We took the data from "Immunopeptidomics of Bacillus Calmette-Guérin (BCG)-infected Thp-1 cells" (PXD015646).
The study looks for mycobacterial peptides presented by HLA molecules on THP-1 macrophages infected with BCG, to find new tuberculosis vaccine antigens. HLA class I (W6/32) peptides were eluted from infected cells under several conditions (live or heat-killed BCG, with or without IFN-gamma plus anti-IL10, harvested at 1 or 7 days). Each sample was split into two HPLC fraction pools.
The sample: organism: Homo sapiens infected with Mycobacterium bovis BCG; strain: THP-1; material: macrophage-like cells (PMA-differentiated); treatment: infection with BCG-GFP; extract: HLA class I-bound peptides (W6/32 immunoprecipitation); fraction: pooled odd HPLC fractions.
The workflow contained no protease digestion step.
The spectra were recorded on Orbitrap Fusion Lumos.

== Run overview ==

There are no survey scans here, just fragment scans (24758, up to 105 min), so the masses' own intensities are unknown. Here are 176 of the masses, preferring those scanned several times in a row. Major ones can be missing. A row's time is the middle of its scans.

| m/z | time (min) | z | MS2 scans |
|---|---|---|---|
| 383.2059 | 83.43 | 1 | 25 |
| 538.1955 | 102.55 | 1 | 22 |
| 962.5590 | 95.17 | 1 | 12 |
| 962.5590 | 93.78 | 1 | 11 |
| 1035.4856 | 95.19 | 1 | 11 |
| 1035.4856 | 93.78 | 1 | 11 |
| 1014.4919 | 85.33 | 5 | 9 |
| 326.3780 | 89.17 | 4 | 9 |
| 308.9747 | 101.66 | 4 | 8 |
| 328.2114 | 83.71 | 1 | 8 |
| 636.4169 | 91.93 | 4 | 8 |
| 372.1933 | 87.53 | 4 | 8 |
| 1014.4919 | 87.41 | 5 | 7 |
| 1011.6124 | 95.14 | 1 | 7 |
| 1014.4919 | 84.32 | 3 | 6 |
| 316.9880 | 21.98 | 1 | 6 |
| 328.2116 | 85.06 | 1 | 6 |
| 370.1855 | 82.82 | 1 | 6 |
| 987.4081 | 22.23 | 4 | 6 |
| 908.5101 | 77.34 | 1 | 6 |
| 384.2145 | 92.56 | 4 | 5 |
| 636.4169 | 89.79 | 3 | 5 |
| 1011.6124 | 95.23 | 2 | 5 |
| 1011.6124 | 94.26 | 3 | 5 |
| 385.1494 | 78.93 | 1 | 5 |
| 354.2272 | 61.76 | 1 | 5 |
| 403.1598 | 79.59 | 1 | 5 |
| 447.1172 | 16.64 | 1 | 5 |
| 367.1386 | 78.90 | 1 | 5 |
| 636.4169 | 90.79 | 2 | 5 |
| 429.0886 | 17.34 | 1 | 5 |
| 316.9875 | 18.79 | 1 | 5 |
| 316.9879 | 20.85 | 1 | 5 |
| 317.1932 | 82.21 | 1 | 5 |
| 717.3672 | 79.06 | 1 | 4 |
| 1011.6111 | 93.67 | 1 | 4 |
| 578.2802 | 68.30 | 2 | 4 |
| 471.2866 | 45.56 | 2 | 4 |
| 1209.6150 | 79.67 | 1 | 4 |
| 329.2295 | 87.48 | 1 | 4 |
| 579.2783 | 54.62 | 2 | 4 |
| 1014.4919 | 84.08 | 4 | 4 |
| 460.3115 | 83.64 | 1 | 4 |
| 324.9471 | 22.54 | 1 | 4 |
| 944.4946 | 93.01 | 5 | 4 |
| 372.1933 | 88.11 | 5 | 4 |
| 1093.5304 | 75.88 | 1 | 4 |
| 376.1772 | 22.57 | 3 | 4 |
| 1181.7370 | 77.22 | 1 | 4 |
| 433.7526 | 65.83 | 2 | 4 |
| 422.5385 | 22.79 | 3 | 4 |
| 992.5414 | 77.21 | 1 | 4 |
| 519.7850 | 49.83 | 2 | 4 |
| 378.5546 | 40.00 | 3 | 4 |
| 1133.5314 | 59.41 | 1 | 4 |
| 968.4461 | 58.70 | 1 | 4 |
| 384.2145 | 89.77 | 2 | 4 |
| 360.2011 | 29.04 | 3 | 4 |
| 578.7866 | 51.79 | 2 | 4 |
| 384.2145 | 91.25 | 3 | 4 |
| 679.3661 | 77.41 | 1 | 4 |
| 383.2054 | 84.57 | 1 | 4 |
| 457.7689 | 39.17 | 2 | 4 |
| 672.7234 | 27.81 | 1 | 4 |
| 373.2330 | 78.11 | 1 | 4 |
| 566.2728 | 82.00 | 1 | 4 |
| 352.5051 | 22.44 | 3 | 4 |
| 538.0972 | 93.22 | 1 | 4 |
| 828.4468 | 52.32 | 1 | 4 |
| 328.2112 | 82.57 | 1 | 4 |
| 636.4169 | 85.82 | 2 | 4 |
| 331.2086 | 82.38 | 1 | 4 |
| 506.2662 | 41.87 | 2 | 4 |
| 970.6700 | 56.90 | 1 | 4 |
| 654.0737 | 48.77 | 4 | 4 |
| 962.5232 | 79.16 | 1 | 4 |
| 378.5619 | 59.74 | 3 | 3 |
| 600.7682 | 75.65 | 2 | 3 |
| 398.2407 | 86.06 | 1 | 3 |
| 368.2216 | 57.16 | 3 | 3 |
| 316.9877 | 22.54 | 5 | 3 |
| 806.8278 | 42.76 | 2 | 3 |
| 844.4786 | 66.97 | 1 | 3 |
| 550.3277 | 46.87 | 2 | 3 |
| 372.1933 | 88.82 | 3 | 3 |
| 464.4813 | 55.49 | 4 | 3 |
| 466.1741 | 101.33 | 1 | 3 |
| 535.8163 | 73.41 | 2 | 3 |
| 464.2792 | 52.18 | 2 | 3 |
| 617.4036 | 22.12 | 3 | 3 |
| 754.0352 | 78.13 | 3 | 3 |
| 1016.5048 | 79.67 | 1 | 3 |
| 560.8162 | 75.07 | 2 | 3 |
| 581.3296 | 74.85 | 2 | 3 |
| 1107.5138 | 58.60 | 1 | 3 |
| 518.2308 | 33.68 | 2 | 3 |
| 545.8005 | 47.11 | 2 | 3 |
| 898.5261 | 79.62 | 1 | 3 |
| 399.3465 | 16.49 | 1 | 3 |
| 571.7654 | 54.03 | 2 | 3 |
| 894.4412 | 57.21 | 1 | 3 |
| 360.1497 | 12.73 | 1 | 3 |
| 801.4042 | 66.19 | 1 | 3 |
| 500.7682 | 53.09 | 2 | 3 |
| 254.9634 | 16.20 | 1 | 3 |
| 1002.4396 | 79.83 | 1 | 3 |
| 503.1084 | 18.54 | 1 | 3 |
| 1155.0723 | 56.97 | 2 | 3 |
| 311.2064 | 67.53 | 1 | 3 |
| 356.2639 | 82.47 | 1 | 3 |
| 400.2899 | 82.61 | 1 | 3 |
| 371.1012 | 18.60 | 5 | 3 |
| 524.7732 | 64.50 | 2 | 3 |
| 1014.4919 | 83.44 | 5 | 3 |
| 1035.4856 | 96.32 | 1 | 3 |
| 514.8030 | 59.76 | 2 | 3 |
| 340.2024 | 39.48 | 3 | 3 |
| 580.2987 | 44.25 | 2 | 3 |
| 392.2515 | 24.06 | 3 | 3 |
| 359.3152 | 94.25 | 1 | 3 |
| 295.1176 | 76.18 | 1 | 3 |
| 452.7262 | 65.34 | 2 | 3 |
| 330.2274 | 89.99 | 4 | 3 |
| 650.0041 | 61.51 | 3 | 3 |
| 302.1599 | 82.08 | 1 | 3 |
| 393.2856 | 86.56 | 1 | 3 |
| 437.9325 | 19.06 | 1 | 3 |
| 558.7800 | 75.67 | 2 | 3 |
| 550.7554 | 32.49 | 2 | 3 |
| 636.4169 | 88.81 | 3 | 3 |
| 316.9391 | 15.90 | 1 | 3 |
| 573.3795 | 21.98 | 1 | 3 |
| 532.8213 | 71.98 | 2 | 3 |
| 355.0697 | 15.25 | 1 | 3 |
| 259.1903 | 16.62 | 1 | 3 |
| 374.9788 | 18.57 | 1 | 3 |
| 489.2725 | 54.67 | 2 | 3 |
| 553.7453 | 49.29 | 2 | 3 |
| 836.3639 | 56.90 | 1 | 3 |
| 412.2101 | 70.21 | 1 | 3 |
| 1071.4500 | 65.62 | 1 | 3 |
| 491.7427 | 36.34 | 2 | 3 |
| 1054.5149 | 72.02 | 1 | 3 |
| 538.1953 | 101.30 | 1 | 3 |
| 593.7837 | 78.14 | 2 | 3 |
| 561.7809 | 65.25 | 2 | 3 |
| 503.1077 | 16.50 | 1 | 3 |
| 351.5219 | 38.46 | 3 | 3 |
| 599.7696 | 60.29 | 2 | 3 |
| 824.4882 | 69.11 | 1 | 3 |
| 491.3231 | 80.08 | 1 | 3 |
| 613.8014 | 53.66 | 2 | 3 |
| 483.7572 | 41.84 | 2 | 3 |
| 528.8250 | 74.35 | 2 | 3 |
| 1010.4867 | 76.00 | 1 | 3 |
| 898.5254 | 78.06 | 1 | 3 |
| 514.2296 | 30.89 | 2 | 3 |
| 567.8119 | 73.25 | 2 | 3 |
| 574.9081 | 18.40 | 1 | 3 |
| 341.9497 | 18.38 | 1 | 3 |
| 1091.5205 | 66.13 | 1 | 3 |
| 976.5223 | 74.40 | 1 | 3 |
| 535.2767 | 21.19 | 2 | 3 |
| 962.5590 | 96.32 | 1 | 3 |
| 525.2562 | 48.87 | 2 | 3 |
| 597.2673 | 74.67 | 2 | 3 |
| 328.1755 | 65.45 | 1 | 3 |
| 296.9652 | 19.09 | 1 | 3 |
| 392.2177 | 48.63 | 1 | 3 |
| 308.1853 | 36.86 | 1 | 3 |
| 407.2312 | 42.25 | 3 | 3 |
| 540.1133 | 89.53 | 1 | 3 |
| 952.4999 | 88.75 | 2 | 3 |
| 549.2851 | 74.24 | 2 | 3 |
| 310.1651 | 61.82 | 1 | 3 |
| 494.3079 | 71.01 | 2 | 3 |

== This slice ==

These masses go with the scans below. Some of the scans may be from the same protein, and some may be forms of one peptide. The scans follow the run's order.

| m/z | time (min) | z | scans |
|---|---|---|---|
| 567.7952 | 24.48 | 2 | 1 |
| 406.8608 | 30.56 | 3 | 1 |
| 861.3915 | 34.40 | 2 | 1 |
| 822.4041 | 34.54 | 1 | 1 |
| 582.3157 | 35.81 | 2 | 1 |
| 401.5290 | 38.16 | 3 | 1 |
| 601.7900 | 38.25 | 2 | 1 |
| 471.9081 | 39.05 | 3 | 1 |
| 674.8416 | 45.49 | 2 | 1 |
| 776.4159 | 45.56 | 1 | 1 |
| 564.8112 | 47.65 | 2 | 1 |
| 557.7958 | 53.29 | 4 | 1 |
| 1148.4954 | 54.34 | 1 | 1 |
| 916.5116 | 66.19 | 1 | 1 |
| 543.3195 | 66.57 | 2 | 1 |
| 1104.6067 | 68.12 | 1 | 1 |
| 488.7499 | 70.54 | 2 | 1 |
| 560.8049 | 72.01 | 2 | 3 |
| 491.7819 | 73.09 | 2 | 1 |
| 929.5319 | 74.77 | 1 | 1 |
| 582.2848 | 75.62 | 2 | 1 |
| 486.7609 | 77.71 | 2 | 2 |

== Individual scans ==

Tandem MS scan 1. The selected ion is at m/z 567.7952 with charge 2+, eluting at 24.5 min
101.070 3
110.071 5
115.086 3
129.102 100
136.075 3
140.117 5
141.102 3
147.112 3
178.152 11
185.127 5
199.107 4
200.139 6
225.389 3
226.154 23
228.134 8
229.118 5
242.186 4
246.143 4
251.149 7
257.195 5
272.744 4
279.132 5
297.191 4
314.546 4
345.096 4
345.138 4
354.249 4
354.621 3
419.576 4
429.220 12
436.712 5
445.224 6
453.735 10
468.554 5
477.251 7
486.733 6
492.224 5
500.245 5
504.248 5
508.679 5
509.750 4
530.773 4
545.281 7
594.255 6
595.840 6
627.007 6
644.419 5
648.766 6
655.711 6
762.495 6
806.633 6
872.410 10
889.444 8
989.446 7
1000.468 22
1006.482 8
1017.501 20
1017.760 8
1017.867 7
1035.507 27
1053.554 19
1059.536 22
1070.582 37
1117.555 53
Fragment annotation:
246.143	y2
1006.482	y8
242.186	b2
504.248	b4
889.444	b7
445.224	b7++
1017.501	b8
228.134	y2-H2O
229.118	y2-NH3
989.446	y8-NH3
872.410	b7-NH3
436.712	b7-NH3++
1000.468	b8-NH3
500.245	b8-H2O++
101.070	Imm-Q
Best candidate: KLM(+15.99)DKEQQV
Match confidence: high, 99%
Source protein: Early endosome antigen 1 (EEA1, Q15075, Homo sapiens)

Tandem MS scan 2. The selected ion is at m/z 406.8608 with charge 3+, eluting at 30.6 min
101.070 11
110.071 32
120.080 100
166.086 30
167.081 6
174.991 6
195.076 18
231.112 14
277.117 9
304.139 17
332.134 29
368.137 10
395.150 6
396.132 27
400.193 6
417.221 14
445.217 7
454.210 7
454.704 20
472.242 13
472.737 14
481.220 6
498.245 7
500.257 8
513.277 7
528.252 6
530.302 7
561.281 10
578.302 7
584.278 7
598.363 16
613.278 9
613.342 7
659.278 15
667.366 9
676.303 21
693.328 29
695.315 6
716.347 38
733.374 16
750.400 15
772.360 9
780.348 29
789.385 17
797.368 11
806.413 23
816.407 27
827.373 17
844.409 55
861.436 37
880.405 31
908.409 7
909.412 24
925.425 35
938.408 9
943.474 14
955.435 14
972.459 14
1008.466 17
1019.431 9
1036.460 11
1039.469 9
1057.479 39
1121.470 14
Fragment annotation:
166.086	y1
578.302	y4
693.328	y5
806.413	y6
943.474	y7
472.242	y7++
797.368	b6
925.425	b7
277.117	y2-NH3
561.281	y4-NH3
676.303	y5-NH3
789.385	y6-NH3
395.150	b3-H2O
396.132	b3-NH3
733.374	b6-CH4SO
780.348	b6-NH3
908.409	b7-NH3
454.210	b7-H2O++
454.704	b7-NH3++
1036.460	b8-NH3
101.070	a1
400.193	int DRQ
513.277	int LDRQ
528.252	int DRQQ
110.071	Imm-H
120.080	Imm-F
Best candidate: QM(+15.99)HLDRQQF
Match confidence: high, 99%
Source protein: Protein transport protein Sec24D (SEC24D, O94855, Homo sapiens)

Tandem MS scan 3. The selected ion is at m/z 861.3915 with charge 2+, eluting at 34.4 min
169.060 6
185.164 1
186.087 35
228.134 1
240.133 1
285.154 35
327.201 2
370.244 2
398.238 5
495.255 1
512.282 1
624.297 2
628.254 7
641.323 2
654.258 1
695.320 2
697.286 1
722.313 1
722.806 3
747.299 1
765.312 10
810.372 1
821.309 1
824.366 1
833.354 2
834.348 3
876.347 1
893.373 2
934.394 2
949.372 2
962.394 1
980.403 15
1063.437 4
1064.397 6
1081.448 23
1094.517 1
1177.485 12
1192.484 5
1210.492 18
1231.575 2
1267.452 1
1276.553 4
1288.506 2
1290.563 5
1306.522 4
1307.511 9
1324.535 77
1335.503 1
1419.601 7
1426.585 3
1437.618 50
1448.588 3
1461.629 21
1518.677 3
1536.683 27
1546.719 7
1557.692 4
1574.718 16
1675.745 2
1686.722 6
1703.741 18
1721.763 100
Fragment annotation:
628.254	y5
765.312	y6
893.373	y7
980.403	y8
1081.448	y9
1210.492	y10
1324.535	y11
1437.618	y12
1536.683	y13
186.087	b2
285.154	b3
398.238	b4
512.282	b5
641.323	b6
1094.517	b10
1231.575	b11
1461.629	b13
1574.718	b14
747.299	y6-H2O
876.347	y7-NH3
962.394	y8-H2O
1063.437	y9-H2O
1192.484	y10-H2O
1306.522	y11-H2O
1307.511	y11-NH3
654.258	y11-NH3++
1419.601	y12-H2O
1518.677	y13-H2O
824.366	y14-NH3++
169.060	b2-NH3
495.255	b5-NH3
624.297	b6-NH3
722.313	b13-H2O++
722.806	b13-NH3++
1557.692	b14-NH3
370.244	a4
1546.719	a14
1721.763	precursor
228.134	int QV
327.201	int VIN
Best candidate: GQVINETSQHHDDLE
Match confidence: high, 99%
Source protein: Vimentin (VIM, P08670, Homo sapiens)

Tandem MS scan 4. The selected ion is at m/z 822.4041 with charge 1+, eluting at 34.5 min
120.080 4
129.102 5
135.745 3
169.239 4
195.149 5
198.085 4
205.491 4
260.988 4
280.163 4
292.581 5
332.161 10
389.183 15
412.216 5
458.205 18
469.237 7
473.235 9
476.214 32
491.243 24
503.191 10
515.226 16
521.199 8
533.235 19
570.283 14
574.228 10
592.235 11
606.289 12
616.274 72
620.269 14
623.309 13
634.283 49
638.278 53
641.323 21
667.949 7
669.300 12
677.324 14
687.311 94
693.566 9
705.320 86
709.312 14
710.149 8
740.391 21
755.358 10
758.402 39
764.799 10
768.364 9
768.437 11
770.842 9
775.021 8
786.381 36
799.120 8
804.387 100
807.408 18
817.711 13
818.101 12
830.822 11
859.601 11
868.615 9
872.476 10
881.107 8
Fragment annotation:
491.243	y6
638.278	y7
709.312	y8
332.161	b3
389.183	b4
476.214	b5
533.235	b6
634.283	b7
705.320	b8
473.235	y6-H2O
620.269	y7-H2O
412.216	b5-CH4SO
458.205	b5-H2O
469.237	b6-CH4SO
515.226	b6-H2O
570.283	b7-CH4SO
616.274	b7-H2O
641.323	b8-CH4SO
687.311	b8-H2O
606.289	a7
677.324	a8
758.402	precursor-CH4SO
804.387	precursor-H2O
Best candidate: IAM(+15.99)GSGTAV
Match confidence: high, 99%
Source protein: Sarcoplasmic/endoplasmic reticulum calcium ATPase 1 (ATP2A1, O14983, Homo sapiens) (or a close relative)

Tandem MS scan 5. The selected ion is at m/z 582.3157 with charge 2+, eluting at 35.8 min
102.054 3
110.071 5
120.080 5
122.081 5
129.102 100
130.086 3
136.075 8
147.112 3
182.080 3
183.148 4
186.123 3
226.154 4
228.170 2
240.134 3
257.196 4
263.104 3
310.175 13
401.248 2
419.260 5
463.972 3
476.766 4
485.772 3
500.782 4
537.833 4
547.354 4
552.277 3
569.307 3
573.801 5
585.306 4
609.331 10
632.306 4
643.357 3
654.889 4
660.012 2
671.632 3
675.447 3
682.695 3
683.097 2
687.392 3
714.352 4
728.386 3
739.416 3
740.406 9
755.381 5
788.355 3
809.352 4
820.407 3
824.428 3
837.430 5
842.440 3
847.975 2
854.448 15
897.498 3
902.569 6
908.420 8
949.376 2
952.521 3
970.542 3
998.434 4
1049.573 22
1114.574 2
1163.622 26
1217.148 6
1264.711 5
Fragment annotation:
182.080	y1
310.175	y2
824.428	y6
952.521	y7
476.766	y7++
1049.573	y8
569.307	b5
755.381	b6
854.448	b7
552.277	b5-NH3
837.430	b7-NH3
573.801	precursor-NH3++
1163.622	precursor
740.406	int PKQTWV
136.075	Imm-Y
Best candidate: NPKQTWVKY
Match confidence: high, 99%
Source protein: C-C motif chemokine 20 (CCL20, P78556, Homo sapiens)

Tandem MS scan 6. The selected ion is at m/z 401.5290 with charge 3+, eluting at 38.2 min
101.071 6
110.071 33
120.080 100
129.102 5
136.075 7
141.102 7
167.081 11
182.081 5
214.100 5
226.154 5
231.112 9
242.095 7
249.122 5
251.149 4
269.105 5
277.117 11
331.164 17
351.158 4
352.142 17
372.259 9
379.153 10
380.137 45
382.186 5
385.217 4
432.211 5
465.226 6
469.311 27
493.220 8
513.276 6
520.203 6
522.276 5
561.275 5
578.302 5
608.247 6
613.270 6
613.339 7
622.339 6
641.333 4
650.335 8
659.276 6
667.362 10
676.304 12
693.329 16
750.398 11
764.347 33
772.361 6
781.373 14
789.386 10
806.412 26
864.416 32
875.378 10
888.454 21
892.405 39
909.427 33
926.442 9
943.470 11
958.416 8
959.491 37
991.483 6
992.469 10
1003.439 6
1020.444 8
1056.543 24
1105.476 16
Relative to scan 2, the neutral mass is about 16.00 Da lighter. The peaks in common include that scan's y4, y5, y6 and y7. Shifted by that mass: scan 2's b6 to 781.373, b7 to 909.427.
Fragment annotation:
578.302	y4
693.329	y5
806.412	y6
943.470	y7
781.373	b6
909.427	b7
277.117	y2-NH3
561.275	y4-NH3
676.304	y5-NH3
789.386	y6-NH3
926.442	y7-NH3
242.095	b2-H2O
379.153	b3-H2O
380.137	b3-NH3
493.220	b4-NH3
608.247	b5-NH3
764.347	b6-NH3
382.186	b6-H2O++
892.405	b7-NH3
101.071	a1
251.149	int HL
269.105	int MH
385.217	int LDR
513.276	int LDRQ
522.276	int HLDR
110.071	Imm-H
120.080	Imm-F
Best candidate: QMHLDRQQF
Match confidence: high, 99%
Source protein: Protein transport protein Sec24D (SEC24D, O94855, Homo sapiens)

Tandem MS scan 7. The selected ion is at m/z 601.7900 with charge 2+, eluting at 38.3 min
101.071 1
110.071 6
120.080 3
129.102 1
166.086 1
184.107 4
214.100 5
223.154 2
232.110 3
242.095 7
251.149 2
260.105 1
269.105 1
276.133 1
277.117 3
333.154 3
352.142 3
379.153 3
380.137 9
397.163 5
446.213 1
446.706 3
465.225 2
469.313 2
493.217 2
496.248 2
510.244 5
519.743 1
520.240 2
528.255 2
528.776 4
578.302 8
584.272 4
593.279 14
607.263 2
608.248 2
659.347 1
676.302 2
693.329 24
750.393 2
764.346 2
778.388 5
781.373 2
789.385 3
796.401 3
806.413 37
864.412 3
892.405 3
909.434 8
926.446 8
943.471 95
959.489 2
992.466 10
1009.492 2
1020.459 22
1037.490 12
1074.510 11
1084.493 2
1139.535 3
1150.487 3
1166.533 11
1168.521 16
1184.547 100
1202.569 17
Same neutral mass as scan 6, in a different charge state and at about the same time. The peaks in common include that scan's b6, b7, y4, y5, y6 and y7.
Fragment annotation:
166.086	y1
578.302	y4
693.329	y5
806.413	y6
943.471	y7
1074.510	y8
260.105	b2
397.163	b3
510.244	b4
781.373	b6
909.434	b7
1037.490	b8
276.133	y2-H2O
277.117	y2-NH3
676.302	y5-NH3
789.385	y6-NH3
926.446	y7-NH3
242.095	b2-H2O
379.153	b3-H2O
380.137	b3-NH3
493.217	b4-NH3
607.263	b5-H2O
608.248	b5-NH3
764.346	b6-NH3
892.405	b7-NH3
446.213	b7-H2O++
446.706	b7-NH3++
1020.459	b8-NH3
101.071	a1
232.110	a2
1009.492	a8
593.279	precursor-NH3++
1202.569	precursor
223.154	int HL-CO
251.149	int HL
269.105	int MH
110.071	Imm-H
120.080	Imm-F
Best candidate: QMHLDRQQF
Match confidence: high, 99%
Source protein: Protein transport protein Sec24D (SEC24D, O94855, Homo sapiens)

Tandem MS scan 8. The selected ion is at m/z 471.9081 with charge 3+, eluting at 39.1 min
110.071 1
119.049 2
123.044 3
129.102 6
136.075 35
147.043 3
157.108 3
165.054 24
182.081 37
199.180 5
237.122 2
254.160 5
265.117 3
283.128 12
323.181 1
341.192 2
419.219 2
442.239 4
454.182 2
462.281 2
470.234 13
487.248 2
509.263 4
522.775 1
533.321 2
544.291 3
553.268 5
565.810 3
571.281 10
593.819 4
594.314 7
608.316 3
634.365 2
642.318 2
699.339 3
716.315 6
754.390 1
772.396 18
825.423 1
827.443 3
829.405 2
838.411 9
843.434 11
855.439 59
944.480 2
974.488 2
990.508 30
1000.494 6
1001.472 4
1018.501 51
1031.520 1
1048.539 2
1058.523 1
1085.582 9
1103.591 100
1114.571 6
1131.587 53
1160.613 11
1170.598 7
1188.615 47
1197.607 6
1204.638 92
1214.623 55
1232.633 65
Fragment annotation:
182.081	y1
283.128	y2
772.396	y6
843.434	y7
944.480	y8
254.160	b2
341.192	b3
470.234	b4
571.281	b5
642.318	b6
699.339	b7
855.439	b8
1018.501	b9
1131.587	b10
1232.633	b11
265.117	y2-H2O
754.390	y6-H2O
825.423	y7-H2O
323.181	b3-H2O
553.268	b5-H2O
838.411	b8-NH3
419.219	b8-H2O++
1000.494	b9-H2O
1001.472	b9-NH3
1214.623	b11-H2O
442.239	a4
827.443	a8
990.508	a9
1103.591	a10
1204.638	a11
136.075	Imm-Y
Best candidate: RPSETAGRYITY
Match confidence: high, 99%
Source protein: DNA-directed RNA polymerases I, II, and III subunit RPABC1 (POLR2E, P19388, Homo sapiens)

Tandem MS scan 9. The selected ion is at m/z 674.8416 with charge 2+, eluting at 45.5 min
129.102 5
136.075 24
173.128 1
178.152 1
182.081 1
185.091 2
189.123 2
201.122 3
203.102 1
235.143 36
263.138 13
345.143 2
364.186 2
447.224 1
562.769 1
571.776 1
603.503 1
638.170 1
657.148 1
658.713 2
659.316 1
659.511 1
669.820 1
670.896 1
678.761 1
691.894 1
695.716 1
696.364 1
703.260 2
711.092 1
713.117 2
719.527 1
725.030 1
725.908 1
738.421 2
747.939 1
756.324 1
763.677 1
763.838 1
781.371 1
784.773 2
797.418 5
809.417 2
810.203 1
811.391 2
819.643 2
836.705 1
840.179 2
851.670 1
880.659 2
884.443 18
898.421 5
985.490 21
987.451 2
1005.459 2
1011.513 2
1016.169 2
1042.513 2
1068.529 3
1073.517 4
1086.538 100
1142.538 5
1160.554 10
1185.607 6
Fragment annotation:
189.123	y2
696.364	y6
797.418	y7
884.443	y8
985.490	y9
1086.538	y10
1185.607	y11
263.138	b2
364.186	b3
809.417	b7
1073.517	b9
1160.554	b10
1068.529	y10-H2O
447.224	b4-H2O
1142.538	b10-H2O
571.776	b10-H2O++
235.143	a2
173.128	int VT-CO
185.091	int TT-H2O
201.122	int VT
203.102	int TT
136.075	Imm-Y
Best candidate: YVTTSTRTYSLG
Match confidence: high, 99%
Source protein: Vimentin (VIM, P08670, Homo sapiens)

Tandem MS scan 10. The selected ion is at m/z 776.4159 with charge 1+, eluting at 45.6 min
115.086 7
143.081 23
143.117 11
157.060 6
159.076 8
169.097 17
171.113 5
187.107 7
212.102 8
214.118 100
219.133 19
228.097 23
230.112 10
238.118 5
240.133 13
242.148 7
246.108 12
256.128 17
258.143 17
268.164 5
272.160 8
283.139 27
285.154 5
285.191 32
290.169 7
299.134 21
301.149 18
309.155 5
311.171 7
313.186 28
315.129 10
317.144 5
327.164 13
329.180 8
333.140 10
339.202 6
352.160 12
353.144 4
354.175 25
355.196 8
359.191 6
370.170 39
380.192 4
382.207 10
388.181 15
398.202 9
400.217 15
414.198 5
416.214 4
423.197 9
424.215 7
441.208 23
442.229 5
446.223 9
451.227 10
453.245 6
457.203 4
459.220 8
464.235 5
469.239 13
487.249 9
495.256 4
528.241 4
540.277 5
Fragment annotation:
219.133	y2
290.169	y3
464.235	y5
143.081	b2
214.118	b3
313.186	b4
400.217	b5
487.249	b6
272.160	y3-H2O
359.191	y4-H2O
446.223	y5-H2O
382.207	b5-H2O
469.239	b6-H2O
540.277	b7-H2O
115.086	a2
285.191	a4
228.097	int SSA-H2O
240.133	int AVS-H2O
242.148	int AAV
246.108	int SSA
258.143	int AVS
329.180	int AAVS
333.140	int SSAS
Best candidate: AAAVSSASL
Match confidence: fairly high, 85%
Alternatives: AAAVSSALS (very low, 5%)
More than one peptide fits the precursor and some of the fragments.
Source protein: Oligodendrocyte transcription factor 2 (OLIG2, Q13516, Homo sapiens)

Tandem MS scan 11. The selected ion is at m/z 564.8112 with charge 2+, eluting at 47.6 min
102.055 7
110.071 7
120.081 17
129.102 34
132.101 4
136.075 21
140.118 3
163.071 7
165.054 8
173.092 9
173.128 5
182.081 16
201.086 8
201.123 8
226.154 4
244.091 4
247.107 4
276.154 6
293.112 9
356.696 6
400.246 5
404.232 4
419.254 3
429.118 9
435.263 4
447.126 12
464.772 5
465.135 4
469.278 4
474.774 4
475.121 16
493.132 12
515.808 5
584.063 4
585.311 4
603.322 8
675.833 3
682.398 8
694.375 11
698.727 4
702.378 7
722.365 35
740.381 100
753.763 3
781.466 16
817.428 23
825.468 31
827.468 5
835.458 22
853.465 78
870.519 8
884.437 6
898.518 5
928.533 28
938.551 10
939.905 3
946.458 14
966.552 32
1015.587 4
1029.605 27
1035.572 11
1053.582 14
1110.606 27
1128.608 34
Fragment annotation:
163.071	y2
276.154	y3
682.398	y6
781.466	y7
928.533	y8
464.772	y8++
201.086	b2
603.322	b5
740.381	b6
853.465	b7
966.552	b8
1053.582	b9
585.311	b5-H2O
722.365	b6-H2O
835.458	b7-H2O
474.774	b8-H2O++
1035.572	b9-H2O
102.055	a1
173.092	a2
825.468	a7
938.551	a8
1128.608	precursor
173.128	int LS-CO
201.123	int LS
110.071	Imm-H
120.081	Imm-F
Best candidate: EAFVRHILSG
Match confidence: high, 99%
Source protein: Myosin light polypeptide 6 (MYL6, P60660, Homo sapiens)

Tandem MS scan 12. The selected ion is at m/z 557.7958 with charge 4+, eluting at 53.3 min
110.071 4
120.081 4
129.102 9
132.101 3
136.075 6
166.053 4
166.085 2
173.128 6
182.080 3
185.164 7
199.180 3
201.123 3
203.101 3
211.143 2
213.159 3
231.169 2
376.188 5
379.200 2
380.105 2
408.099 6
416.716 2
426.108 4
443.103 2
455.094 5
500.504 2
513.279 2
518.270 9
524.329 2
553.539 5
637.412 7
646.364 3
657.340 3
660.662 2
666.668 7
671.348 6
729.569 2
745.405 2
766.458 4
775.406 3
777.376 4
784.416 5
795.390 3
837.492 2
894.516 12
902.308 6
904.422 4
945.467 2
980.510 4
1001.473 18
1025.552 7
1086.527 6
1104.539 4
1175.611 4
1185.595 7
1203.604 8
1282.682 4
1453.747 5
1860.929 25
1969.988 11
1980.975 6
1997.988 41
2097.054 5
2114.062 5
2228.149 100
Fragment annotation:
132.101	y1
231.169	y2
524.329	y4
637.412	y5
766.458	y6
837.492	y7
894.516	y8
1025.552	y9
513.279	y9++
1282.682	y12
1453.747	y14
518.270	b4
646.364	b5
775.406	b6
416.716	b7++
1104.539	b10
1203.604	b11
1860.929	b17
1997.988	b18
666.668	b18+++
2097.054	b19
213.159	y2-H2O
120.081	b2-NH3++
379.200	b6-H2O++
1086.527	b10-H2O
1185.595	b11-H2O
1980.975	b18-NH3
1175.611	a11
1969.988	a18
553.539	precursor-NH3++++
2228.149	precursor
173.128	int TV-CO
201.123	int TV
110.071	Imm-H
Best candidate: RVFDKEGNGTVMGAEIRHVL
Match confidence: fairly high, 90%
Alternatives: RVFDKEGNGTVMGAELRHVL (very low, 5%)
The sequence fits with Ile and with Leu.
Source protein: Myosin light polypeptide 6 (MYL6, P60660, Homo sapiens) (or a close relative)

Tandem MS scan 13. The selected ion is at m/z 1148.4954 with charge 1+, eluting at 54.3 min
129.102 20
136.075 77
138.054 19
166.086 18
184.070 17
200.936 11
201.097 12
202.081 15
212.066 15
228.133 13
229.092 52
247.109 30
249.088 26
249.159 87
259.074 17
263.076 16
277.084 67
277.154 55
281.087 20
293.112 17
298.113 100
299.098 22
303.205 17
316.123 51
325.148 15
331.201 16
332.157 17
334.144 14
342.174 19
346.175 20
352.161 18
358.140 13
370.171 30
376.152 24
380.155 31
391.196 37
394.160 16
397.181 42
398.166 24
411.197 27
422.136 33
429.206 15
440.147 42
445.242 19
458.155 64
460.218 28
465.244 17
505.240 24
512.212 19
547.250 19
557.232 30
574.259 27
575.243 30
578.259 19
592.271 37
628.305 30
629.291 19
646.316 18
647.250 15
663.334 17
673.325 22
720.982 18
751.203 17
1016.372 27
Fragment annotation:
458.155	y3
557.232	y4
277.154	b2
391.196	b3
505.240	b4
592.271	b5
293.112	y2-H2O
394.160	y3-CH4SO
440.147	y3-H2O
574.259	b5-H2O
575.243	b5-NH3
673.325	b6-H2O
249.159	a2
298.113	int NNS-H2O
316.123	int NNS
334.144	int SVM(+15.99)
342.174	int LNN
358.140	int VM(+15.99)E-H2O
376.152	int VM(+15.99)E
429.206	int LNNS
136.075	Imm-Y
Best candidate: YLNNSVM(+15.99)EY
Match confidence: high, 99%
Source protein: Cyclin-H (CCNH, P51946, Homo sapiens)

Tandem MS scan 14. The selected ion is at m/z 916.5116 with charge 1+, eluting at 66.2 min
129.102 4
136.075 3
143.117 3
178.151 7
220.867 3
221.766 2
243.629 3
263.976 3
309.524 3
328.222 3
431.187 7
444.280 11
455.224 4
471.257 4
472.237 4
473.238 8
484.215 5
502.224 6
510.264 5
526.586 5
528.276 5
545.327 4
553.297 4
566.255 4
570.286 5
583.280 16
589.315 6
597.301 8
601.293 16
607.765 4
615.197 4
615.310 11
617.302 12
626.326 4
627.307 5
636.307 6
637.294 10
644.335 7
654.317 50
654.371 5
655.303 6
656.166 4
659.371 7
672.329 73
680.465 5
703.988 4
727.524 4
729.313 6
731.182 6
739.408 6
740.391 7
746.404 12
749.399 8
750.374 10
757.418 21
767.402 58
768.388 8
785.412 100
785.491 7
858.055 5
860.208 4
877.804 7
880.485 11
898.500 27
Fragment annotation:
444.280	y4
545.327	y5
659.371	y7
746.404	y8
473.238	b6
601.293	b7
672.329	b8
785.412	b9
455.224	b6-H2O
583.280	b7-H2O
654.317	b8-H2O
655.303	b8-NH3
767.402	b9-H2O
768.388	b9-NH3
143.117	a2
644.335	a8
757.418	a9
898.500	precursor-H2O
Best candidate: GLSGGTQALL
Match confidence: high, 98%
Source protein: Forkhead box protein O3 (FOXO3, O43524, Homo sapiens) (or a close relative)

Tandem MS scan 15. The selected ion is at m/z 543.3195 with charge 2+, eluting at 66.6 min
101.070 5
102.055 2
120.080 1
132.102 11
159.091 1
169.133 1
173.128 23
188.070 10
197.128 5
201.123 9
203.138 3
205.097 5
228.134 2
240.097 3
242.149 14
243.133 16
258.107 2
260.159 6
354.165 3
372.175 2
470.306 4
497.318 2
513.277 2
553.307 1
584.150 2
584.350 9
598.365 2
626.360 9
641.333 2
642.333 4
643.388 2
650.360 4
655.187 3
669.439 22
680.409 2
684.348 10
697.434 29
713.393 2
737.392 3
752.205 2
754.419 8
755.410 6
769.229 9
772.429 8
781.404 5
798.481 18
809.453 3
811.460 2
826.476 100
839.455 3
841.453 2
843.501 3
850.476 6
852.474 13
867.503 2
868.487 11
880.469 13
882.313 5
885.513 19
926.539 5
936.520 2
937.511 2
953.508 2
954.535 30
Fragment annotation:
132.102	y1
260.159	y2
772.429	y6
885.513	y7
201.123	b2
470.306	b4
584.350	b5
697.434	b6
826.476	b7
954.535	b8
242.149	y2-H2O
243.133	y2-NH3
372.175	y3-NH3
754.419	y6-H2O
755.410	y6-NH3
867.503	y7-H2O
868.487	y7-NH3
680.409	b6-NH3
809.453	b7-NH3
936.520	b8-H2O
937.511	b8-NH3
173.128	a2
669.439	a6
798.481	a7
926.539	a8
228.134	int NL
240.097	int EQ-H2O
258.107	int EQ
497.318	int LIRN
513.277	int RNLE
101.070	Imm-Q
102.055	Imm-E
Best candidate: SLIRNLEQL
Match confidence: high, 99%
Source protein: Syntaxin-binding protein 2 (STXBP2, Q15833, Homo sapiens)

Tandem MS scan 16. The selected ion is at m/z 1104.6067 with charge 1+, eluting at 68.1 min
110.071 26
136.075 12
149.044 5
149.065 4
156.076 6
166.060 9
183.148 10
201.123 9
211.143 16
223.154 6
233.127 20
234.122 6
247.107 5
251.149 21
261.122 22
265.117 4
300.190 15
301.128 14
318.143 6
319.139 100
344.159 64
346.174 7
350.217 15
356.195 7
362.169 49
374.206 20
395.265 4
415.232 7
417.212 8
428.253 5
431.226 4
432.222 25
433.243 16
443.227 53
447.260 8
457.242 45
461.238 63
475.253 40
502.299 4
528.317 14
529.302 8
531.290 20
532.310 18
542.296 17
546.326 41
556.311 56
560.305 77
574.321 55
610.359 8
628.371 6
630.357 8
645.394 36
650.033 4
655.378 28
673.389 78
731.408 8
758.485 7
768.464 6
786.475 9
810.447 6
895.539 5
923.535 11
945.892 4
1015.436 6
Fragment annotation:
319.139	y2
432.222	y3
531.290	y4
630.357	y5
731.408	y6
211.143	b2
374.206	b3
475.253	b4
574.321	b5
673.389	b6
786.475	b7
923.535	b8
301.128	y2-H2O
457.242	b4-H2O
556.311	b5-H2O
655.378	b6-H2O
768.464	b7-H2O
183.148	a2
447.260	a4
546.326	a5
645.394	a6
895.539	a8
201.123	int TV
223.154	int IH-CO
233.127	int PY-CO
247.107	int YT-H2O
251.149	int IH
261.122	int PY
265.117	int YT
300.190	int TVV
344.159	int PYT-H2O
350.217	int VIH
362.169	int PYT
461.238	int PYTV
560.305	int PYTVV
110.071	Imm-H
136.075	Imm-Y
Best candidate: LPYTVVIHY
Match confidence: high, 99%
Source protein: Endoplasmic reticulum aminopeptidase 1 (ERAP1, Q9NZ08, Homo sapiens)

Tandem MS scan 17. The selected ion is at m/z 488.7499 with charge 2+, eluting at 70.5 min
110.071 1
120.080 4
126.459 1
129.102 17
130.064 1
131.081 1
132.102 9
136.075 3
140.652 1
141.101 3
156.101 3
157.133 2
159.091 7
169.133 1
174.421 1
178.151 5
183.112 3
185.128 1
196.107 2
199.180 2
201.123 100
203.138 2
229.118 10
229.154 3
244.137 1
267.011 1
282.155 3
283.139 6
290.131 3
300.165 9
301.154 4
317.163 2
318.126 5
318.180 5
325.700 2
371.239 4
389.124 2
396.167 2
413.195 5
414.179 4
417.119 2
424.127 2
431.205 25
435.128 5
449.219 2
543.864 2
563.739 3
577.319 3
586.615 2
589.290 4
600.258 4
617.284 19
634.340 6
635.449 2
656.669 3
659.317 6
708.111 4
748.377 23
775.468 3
Fragment annotation:
132.102	y1
318.180	y2
449.219	y3
577.319	y4
634.340	y5
748.377	y6
229.118	b2
659.317	b6
201.123	a2
290.131	int MW-CO
300.165	int NGK
317.163	int GKM
318.126	int MW
431.205	int NGKM
159.091	Imm-W
Best candidate: DINGKMWL
Match confidence: high, 99%
Source protein: E3 ubiquitin-protein ligase RNF213 (RNF213, Q63HN8, Homo sapiens)

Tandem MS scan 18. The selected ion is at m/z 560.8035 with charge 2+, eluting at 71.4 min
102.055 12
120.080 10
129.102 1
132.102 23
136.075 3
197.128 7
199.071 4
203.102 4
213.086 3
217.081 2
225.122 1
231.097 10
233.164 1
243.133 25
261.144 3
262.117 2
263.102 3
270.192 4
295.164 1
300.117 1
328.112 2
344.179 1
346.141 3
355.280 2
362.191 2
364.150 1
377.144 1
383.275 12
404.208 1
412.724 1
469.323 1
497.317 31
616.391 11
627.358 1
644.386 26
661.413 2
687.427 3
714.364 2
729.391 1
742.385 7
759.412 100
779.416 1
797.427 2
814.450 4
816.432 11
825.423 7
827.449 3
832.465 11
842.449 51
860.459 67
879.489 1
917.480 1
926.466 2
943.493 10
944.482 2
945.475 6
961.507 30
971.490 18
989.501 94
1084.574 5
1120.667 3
Fragment annotation:
132.102	y1
261.144	y2
362.191	y3
270.192	b2
383.275	b3
497.317	b4
644.386	b5
759.412	b6
860.459	b7
989.501	b8
243.133	y2-H2O
344.179	y3-H2O
627.358	b5-NH3
742.385	b6-NH3
842.449	b7-H2O
971.490	b8-H2O
355.280	a3
469.323	a4
616.391	a5
832.465	a7
961.507	a8
199.071	int DT-H2O
203.102	int TE-CO
213.086	int TE-H2O
217.081	int DT
231.097	int TE
262.117	int NF
263.102	int FD
346.141	int FDT-H2O
364.150	int FDT
377.144	int NFD
102.055	Imm-E
120.080	Imm-F
Best candidate: RLLNFDTEL
Match confidence: high, 99%
Source protein: E3 ubiquitin-protein ligase RNF213 (RNF213, Q63HN8, Homo sapiens)

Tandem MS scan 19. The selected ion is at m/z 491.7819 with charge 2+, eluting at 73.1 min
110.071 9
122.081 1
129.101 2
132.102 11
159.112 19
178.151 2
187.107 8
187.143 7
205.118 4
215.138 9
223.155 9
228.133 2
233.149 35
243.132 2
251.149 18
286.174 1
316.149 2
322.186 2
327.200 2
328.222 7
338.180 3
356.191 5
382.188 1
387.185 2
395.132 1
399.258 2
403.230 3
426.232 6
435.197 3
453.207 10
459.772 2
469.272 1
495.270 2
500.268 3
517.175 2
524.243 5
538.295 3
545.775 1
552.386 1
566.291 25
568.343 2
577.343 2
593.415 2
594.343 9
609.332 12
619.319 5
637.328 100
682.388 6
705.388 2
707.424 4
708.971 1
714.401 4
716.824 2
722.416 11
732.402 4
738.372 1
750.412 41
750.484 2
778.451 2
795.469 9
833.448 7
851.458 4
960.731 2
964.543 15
Fragment annotation:
132.102	y1
233.149	y2
251.149	b2
338.180	b3
453.207	b4
566.291	b5
637.328	b6
750.412	b7
851.458	b8
426.232	b8++
215.138	y2-H2O
328.222	y3-H2O
399.258	y4-H2O
714.401	y7-H2O
435.197	b4-H2O
619.319	b6-H2O
833.448	b8-H2O
223.155	a2
538.295	a5
609.332	a6
722.416	a7
286.174	int ALT
316.149	int LSD
387.185	int SDLA
110.071	Imm-H
Best candidate: HLSDLALTL
Match confidence: high, 99%
Source protein: N(6)-adenosine-methyltransferase catalytic subunit METTL3 (METTL3, Q86U44, Homo sapiens)

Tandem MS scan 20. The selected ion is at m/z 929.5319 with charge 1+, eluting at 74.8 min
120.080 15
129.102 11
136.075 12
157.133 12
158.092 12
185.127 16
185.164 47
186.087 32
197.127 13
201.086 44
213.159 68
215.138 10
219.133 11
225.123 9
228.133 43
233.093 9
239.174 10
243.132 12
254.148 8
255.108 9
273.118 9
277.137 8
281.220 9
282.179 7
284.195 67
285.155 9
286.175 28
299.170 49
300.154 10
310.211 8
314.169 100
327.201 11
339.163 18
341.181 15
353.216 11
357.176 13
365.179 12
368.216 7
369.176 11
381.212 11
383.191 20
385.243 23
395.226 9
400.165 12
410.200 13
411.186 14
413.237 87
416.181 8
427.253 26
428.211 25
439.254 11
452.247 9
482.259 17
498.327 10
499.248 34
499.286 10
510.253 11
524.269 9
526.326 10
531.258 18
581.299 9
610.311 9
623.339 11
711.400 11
Fragment annotation:
219.133	y2
213.159	b2
284.195	b3
413.237	b4
526.326	b5
711.400	b7
499.286	y5-H2O
395.226	b4-H2O
623.339	b6-NH3
185.164	a2
385.243	a4
498.327	a5
255.108	int NAS-H2O
273.118	int NAS
299.170	int LNA
314.169	int LAE
339.163	int ELN-H2O
357.176	int ELN
427.253	int LAEL
428.211	int AELN
Best candidate: VLAELNASL
Match confidence: fairly high, 90%
Source protein: Ribosome quality control complex subunit NEMF (NEMF, O60524, Homo sapiens)

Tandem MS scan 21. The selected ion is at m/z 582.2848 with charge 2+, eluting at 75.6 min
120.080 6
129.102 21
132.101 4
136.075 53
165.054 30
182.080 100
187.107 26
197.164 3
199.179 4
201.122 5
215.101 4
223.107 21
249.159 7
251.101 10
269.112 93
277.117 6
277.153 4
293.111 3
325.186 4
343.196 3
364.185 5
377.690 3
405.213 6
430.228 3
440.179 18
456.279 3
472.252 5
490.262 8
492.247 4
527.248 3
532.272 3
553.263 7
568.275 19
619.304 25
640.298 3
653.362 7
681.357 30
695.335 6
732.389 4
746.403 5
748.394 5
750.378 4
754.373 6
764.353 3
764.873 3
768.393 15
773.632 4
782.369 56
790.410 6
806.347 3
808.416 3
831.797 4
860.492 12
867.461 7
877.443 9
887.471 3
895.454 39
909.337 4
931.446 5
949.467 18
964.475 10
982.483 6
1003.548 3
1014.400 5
Fragment annotation:
182.080	y1
269.112	y2
949.467	y7
215.101	b2
343.196	b3
490.262	b4
619.304	b5
782.369	b6
895.454	b7
982.483	b8
251.101	y2-H2O
364.185	y3-H2O
527.248	y4-H2O
931.446	y7-H2O
325.186	b3-H2O
472.252	b4-H2O
764.353	b6-H2O
877.443	b7-H2O
964.475	b8-H2O
187.107	a2
754.373	a6
867.461	a7
201.122	int LS
249.159	int YL-CO
277.117	int FE
277.153	int YL
293.111	int EY
405.213	int KFE
440.179	int FEY
553.263	int FEYL
568.275	int KFEY
120.080	Imm-F
136.075	Imm-Y
Best candidate: DVKFEYLSY
Match confidence: high, 99%
Source protein: PRKCA-binding protein (PICK1, Q9NRD5, Homo sapiens)

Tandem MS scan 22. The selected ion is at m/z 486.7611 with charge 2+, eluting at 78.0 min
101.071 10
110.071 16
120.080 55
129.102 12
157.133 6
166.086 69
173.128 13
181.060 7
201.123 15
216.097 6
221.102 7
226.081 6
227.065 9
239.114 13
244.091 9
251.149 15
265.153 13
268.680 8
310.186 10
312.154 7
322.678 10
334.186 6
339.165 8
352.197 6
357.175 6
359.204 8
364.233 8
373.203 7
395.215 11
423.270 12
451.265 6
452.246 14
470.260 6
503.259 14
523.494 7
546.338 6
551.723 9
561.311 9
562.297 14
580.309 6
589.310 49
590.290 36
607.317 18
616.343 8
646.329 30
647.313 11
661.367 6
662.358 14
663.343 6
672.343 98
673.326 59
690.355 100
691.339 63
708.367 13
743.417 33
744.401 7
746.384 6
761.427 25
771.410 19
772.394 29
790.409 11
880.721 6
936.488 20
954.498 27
Fragment annotation:
166.086	y1
265.153	y2
503.259	y4
616.343	y5
244.091	b2
357.175	b3
470.260	b4
607.317	b5
708.367	b6
226.081	b2-H2O
227.065	b2-NH3
339.165	b3-H2O
452.246	b4-H2O
589.310	b5-H2O
590.290	b5-NH3
690.355	b6-H2O
691.339	b6-NH3
790.409	b7-NH3
395.215	b7-H2O++
101.071	a1
216.097	a2
173.128	int TV-CO
201.123	int TV
221.102	int HT-H2O
239.114	int HT
251.149	int LH
334.186	int LHT-H2O
352.197	int LHT
364.233	int LLH
451.265	int LHTV
110.071	Imm-H
120.080	Imm-F
Best candidate: QDLLHTVF
Match confidence: high, 99%
Source protein: Nicotinamide phosphoribosyltransferase (NAMPT, P43490, Homo sapiens)

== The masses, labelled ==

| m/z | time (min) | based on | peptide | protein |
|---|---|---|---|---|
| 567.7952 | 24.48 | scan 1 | KLM(+15.99)DKEQQV | EEA1 |
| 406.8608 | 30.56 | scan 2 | QM(+15.99)HLDRQQF | SEC24D |
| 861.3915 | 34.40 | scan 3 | GQVINETSQHHDDLE | VIM |
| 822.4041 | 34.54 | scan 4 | IAM(+15.99)GSGTAV | ATP2A1 (or a close relative) |
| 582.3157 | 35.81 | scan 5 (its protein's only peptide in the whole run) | NPKQTWVKY | CCL20 (rests on one peptide) |
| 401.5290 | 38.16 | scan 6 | QMHLDRQQF | SEC24D |
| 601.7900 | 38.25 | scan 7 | QMHLDRQQF | SEC24D |
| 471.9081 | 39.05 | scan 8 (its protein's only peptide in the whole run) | RPSETAGRYITY | POLR2E (rests on one peptide) |
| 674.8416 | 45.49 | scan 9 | YVTTSTRTYSLG | VIM |
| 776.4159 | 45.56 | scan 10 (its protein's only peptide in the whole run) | AAAVSSASL | OLIG2 (rests on one peptide) |
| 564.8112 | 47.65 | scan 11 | EAFVRHILSG | MYL6 |
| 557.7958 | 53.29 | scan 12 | RVFDKEGNGTVMGAEIRHVL | MYL6 (or a close relative) |
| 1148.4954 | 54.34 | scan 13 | YLNNSVM(+15.99)EY | CCNH |
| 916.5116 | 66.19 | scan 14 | GLSGGTQALL | FOXO3 (or a close relative) |
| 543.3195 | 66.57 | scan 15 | SLIRNLEQL | STXBP2 |
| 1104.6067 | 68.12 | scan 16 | LPYTVVIHY | ERAP1 |
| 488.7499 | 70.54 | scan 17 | DINGKMWL | RNF213 |
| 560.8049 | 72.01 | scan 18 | RLLNFDTEL | RNF213 |
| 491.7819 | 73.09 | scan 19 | HLSDLALTL | METTL3 |
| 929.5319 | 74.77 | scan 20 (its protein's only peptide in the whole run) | VLAELNASL | NEMF (rests on one peptide) |
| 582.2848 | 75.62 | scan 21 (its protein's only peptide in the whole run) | DVKFEYLSY | PICK1 (rests on one peptide) |
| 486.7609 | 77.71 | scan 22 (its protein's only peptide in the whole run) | QDLLHTVF | NAMPT (rests on one peptide) |

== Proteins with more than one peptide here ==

- Scans 3 and 9: 2 peptides of Vimentin (VIM, P08670, Homo sapiens). These scans cover residues 30-41 and 452-466 of its 466 residues.
- Scans 11 and 12: 2 peptides of Myosin light polypeptide 6 (MYL6, P60660, Homo sapiens). These scans cover residues 94-113 and 142-151 of its 151 residues. 1 of the peptides could also come from a close relative.
- Scans 17 and 18: 2 peptides of E3 ubiquitin-protein ligase RNF213 (RNF213, Q63HN8, Homo sapiens). These scans cover residues 2081-2088 and 4660-4668 of its 5207 residues.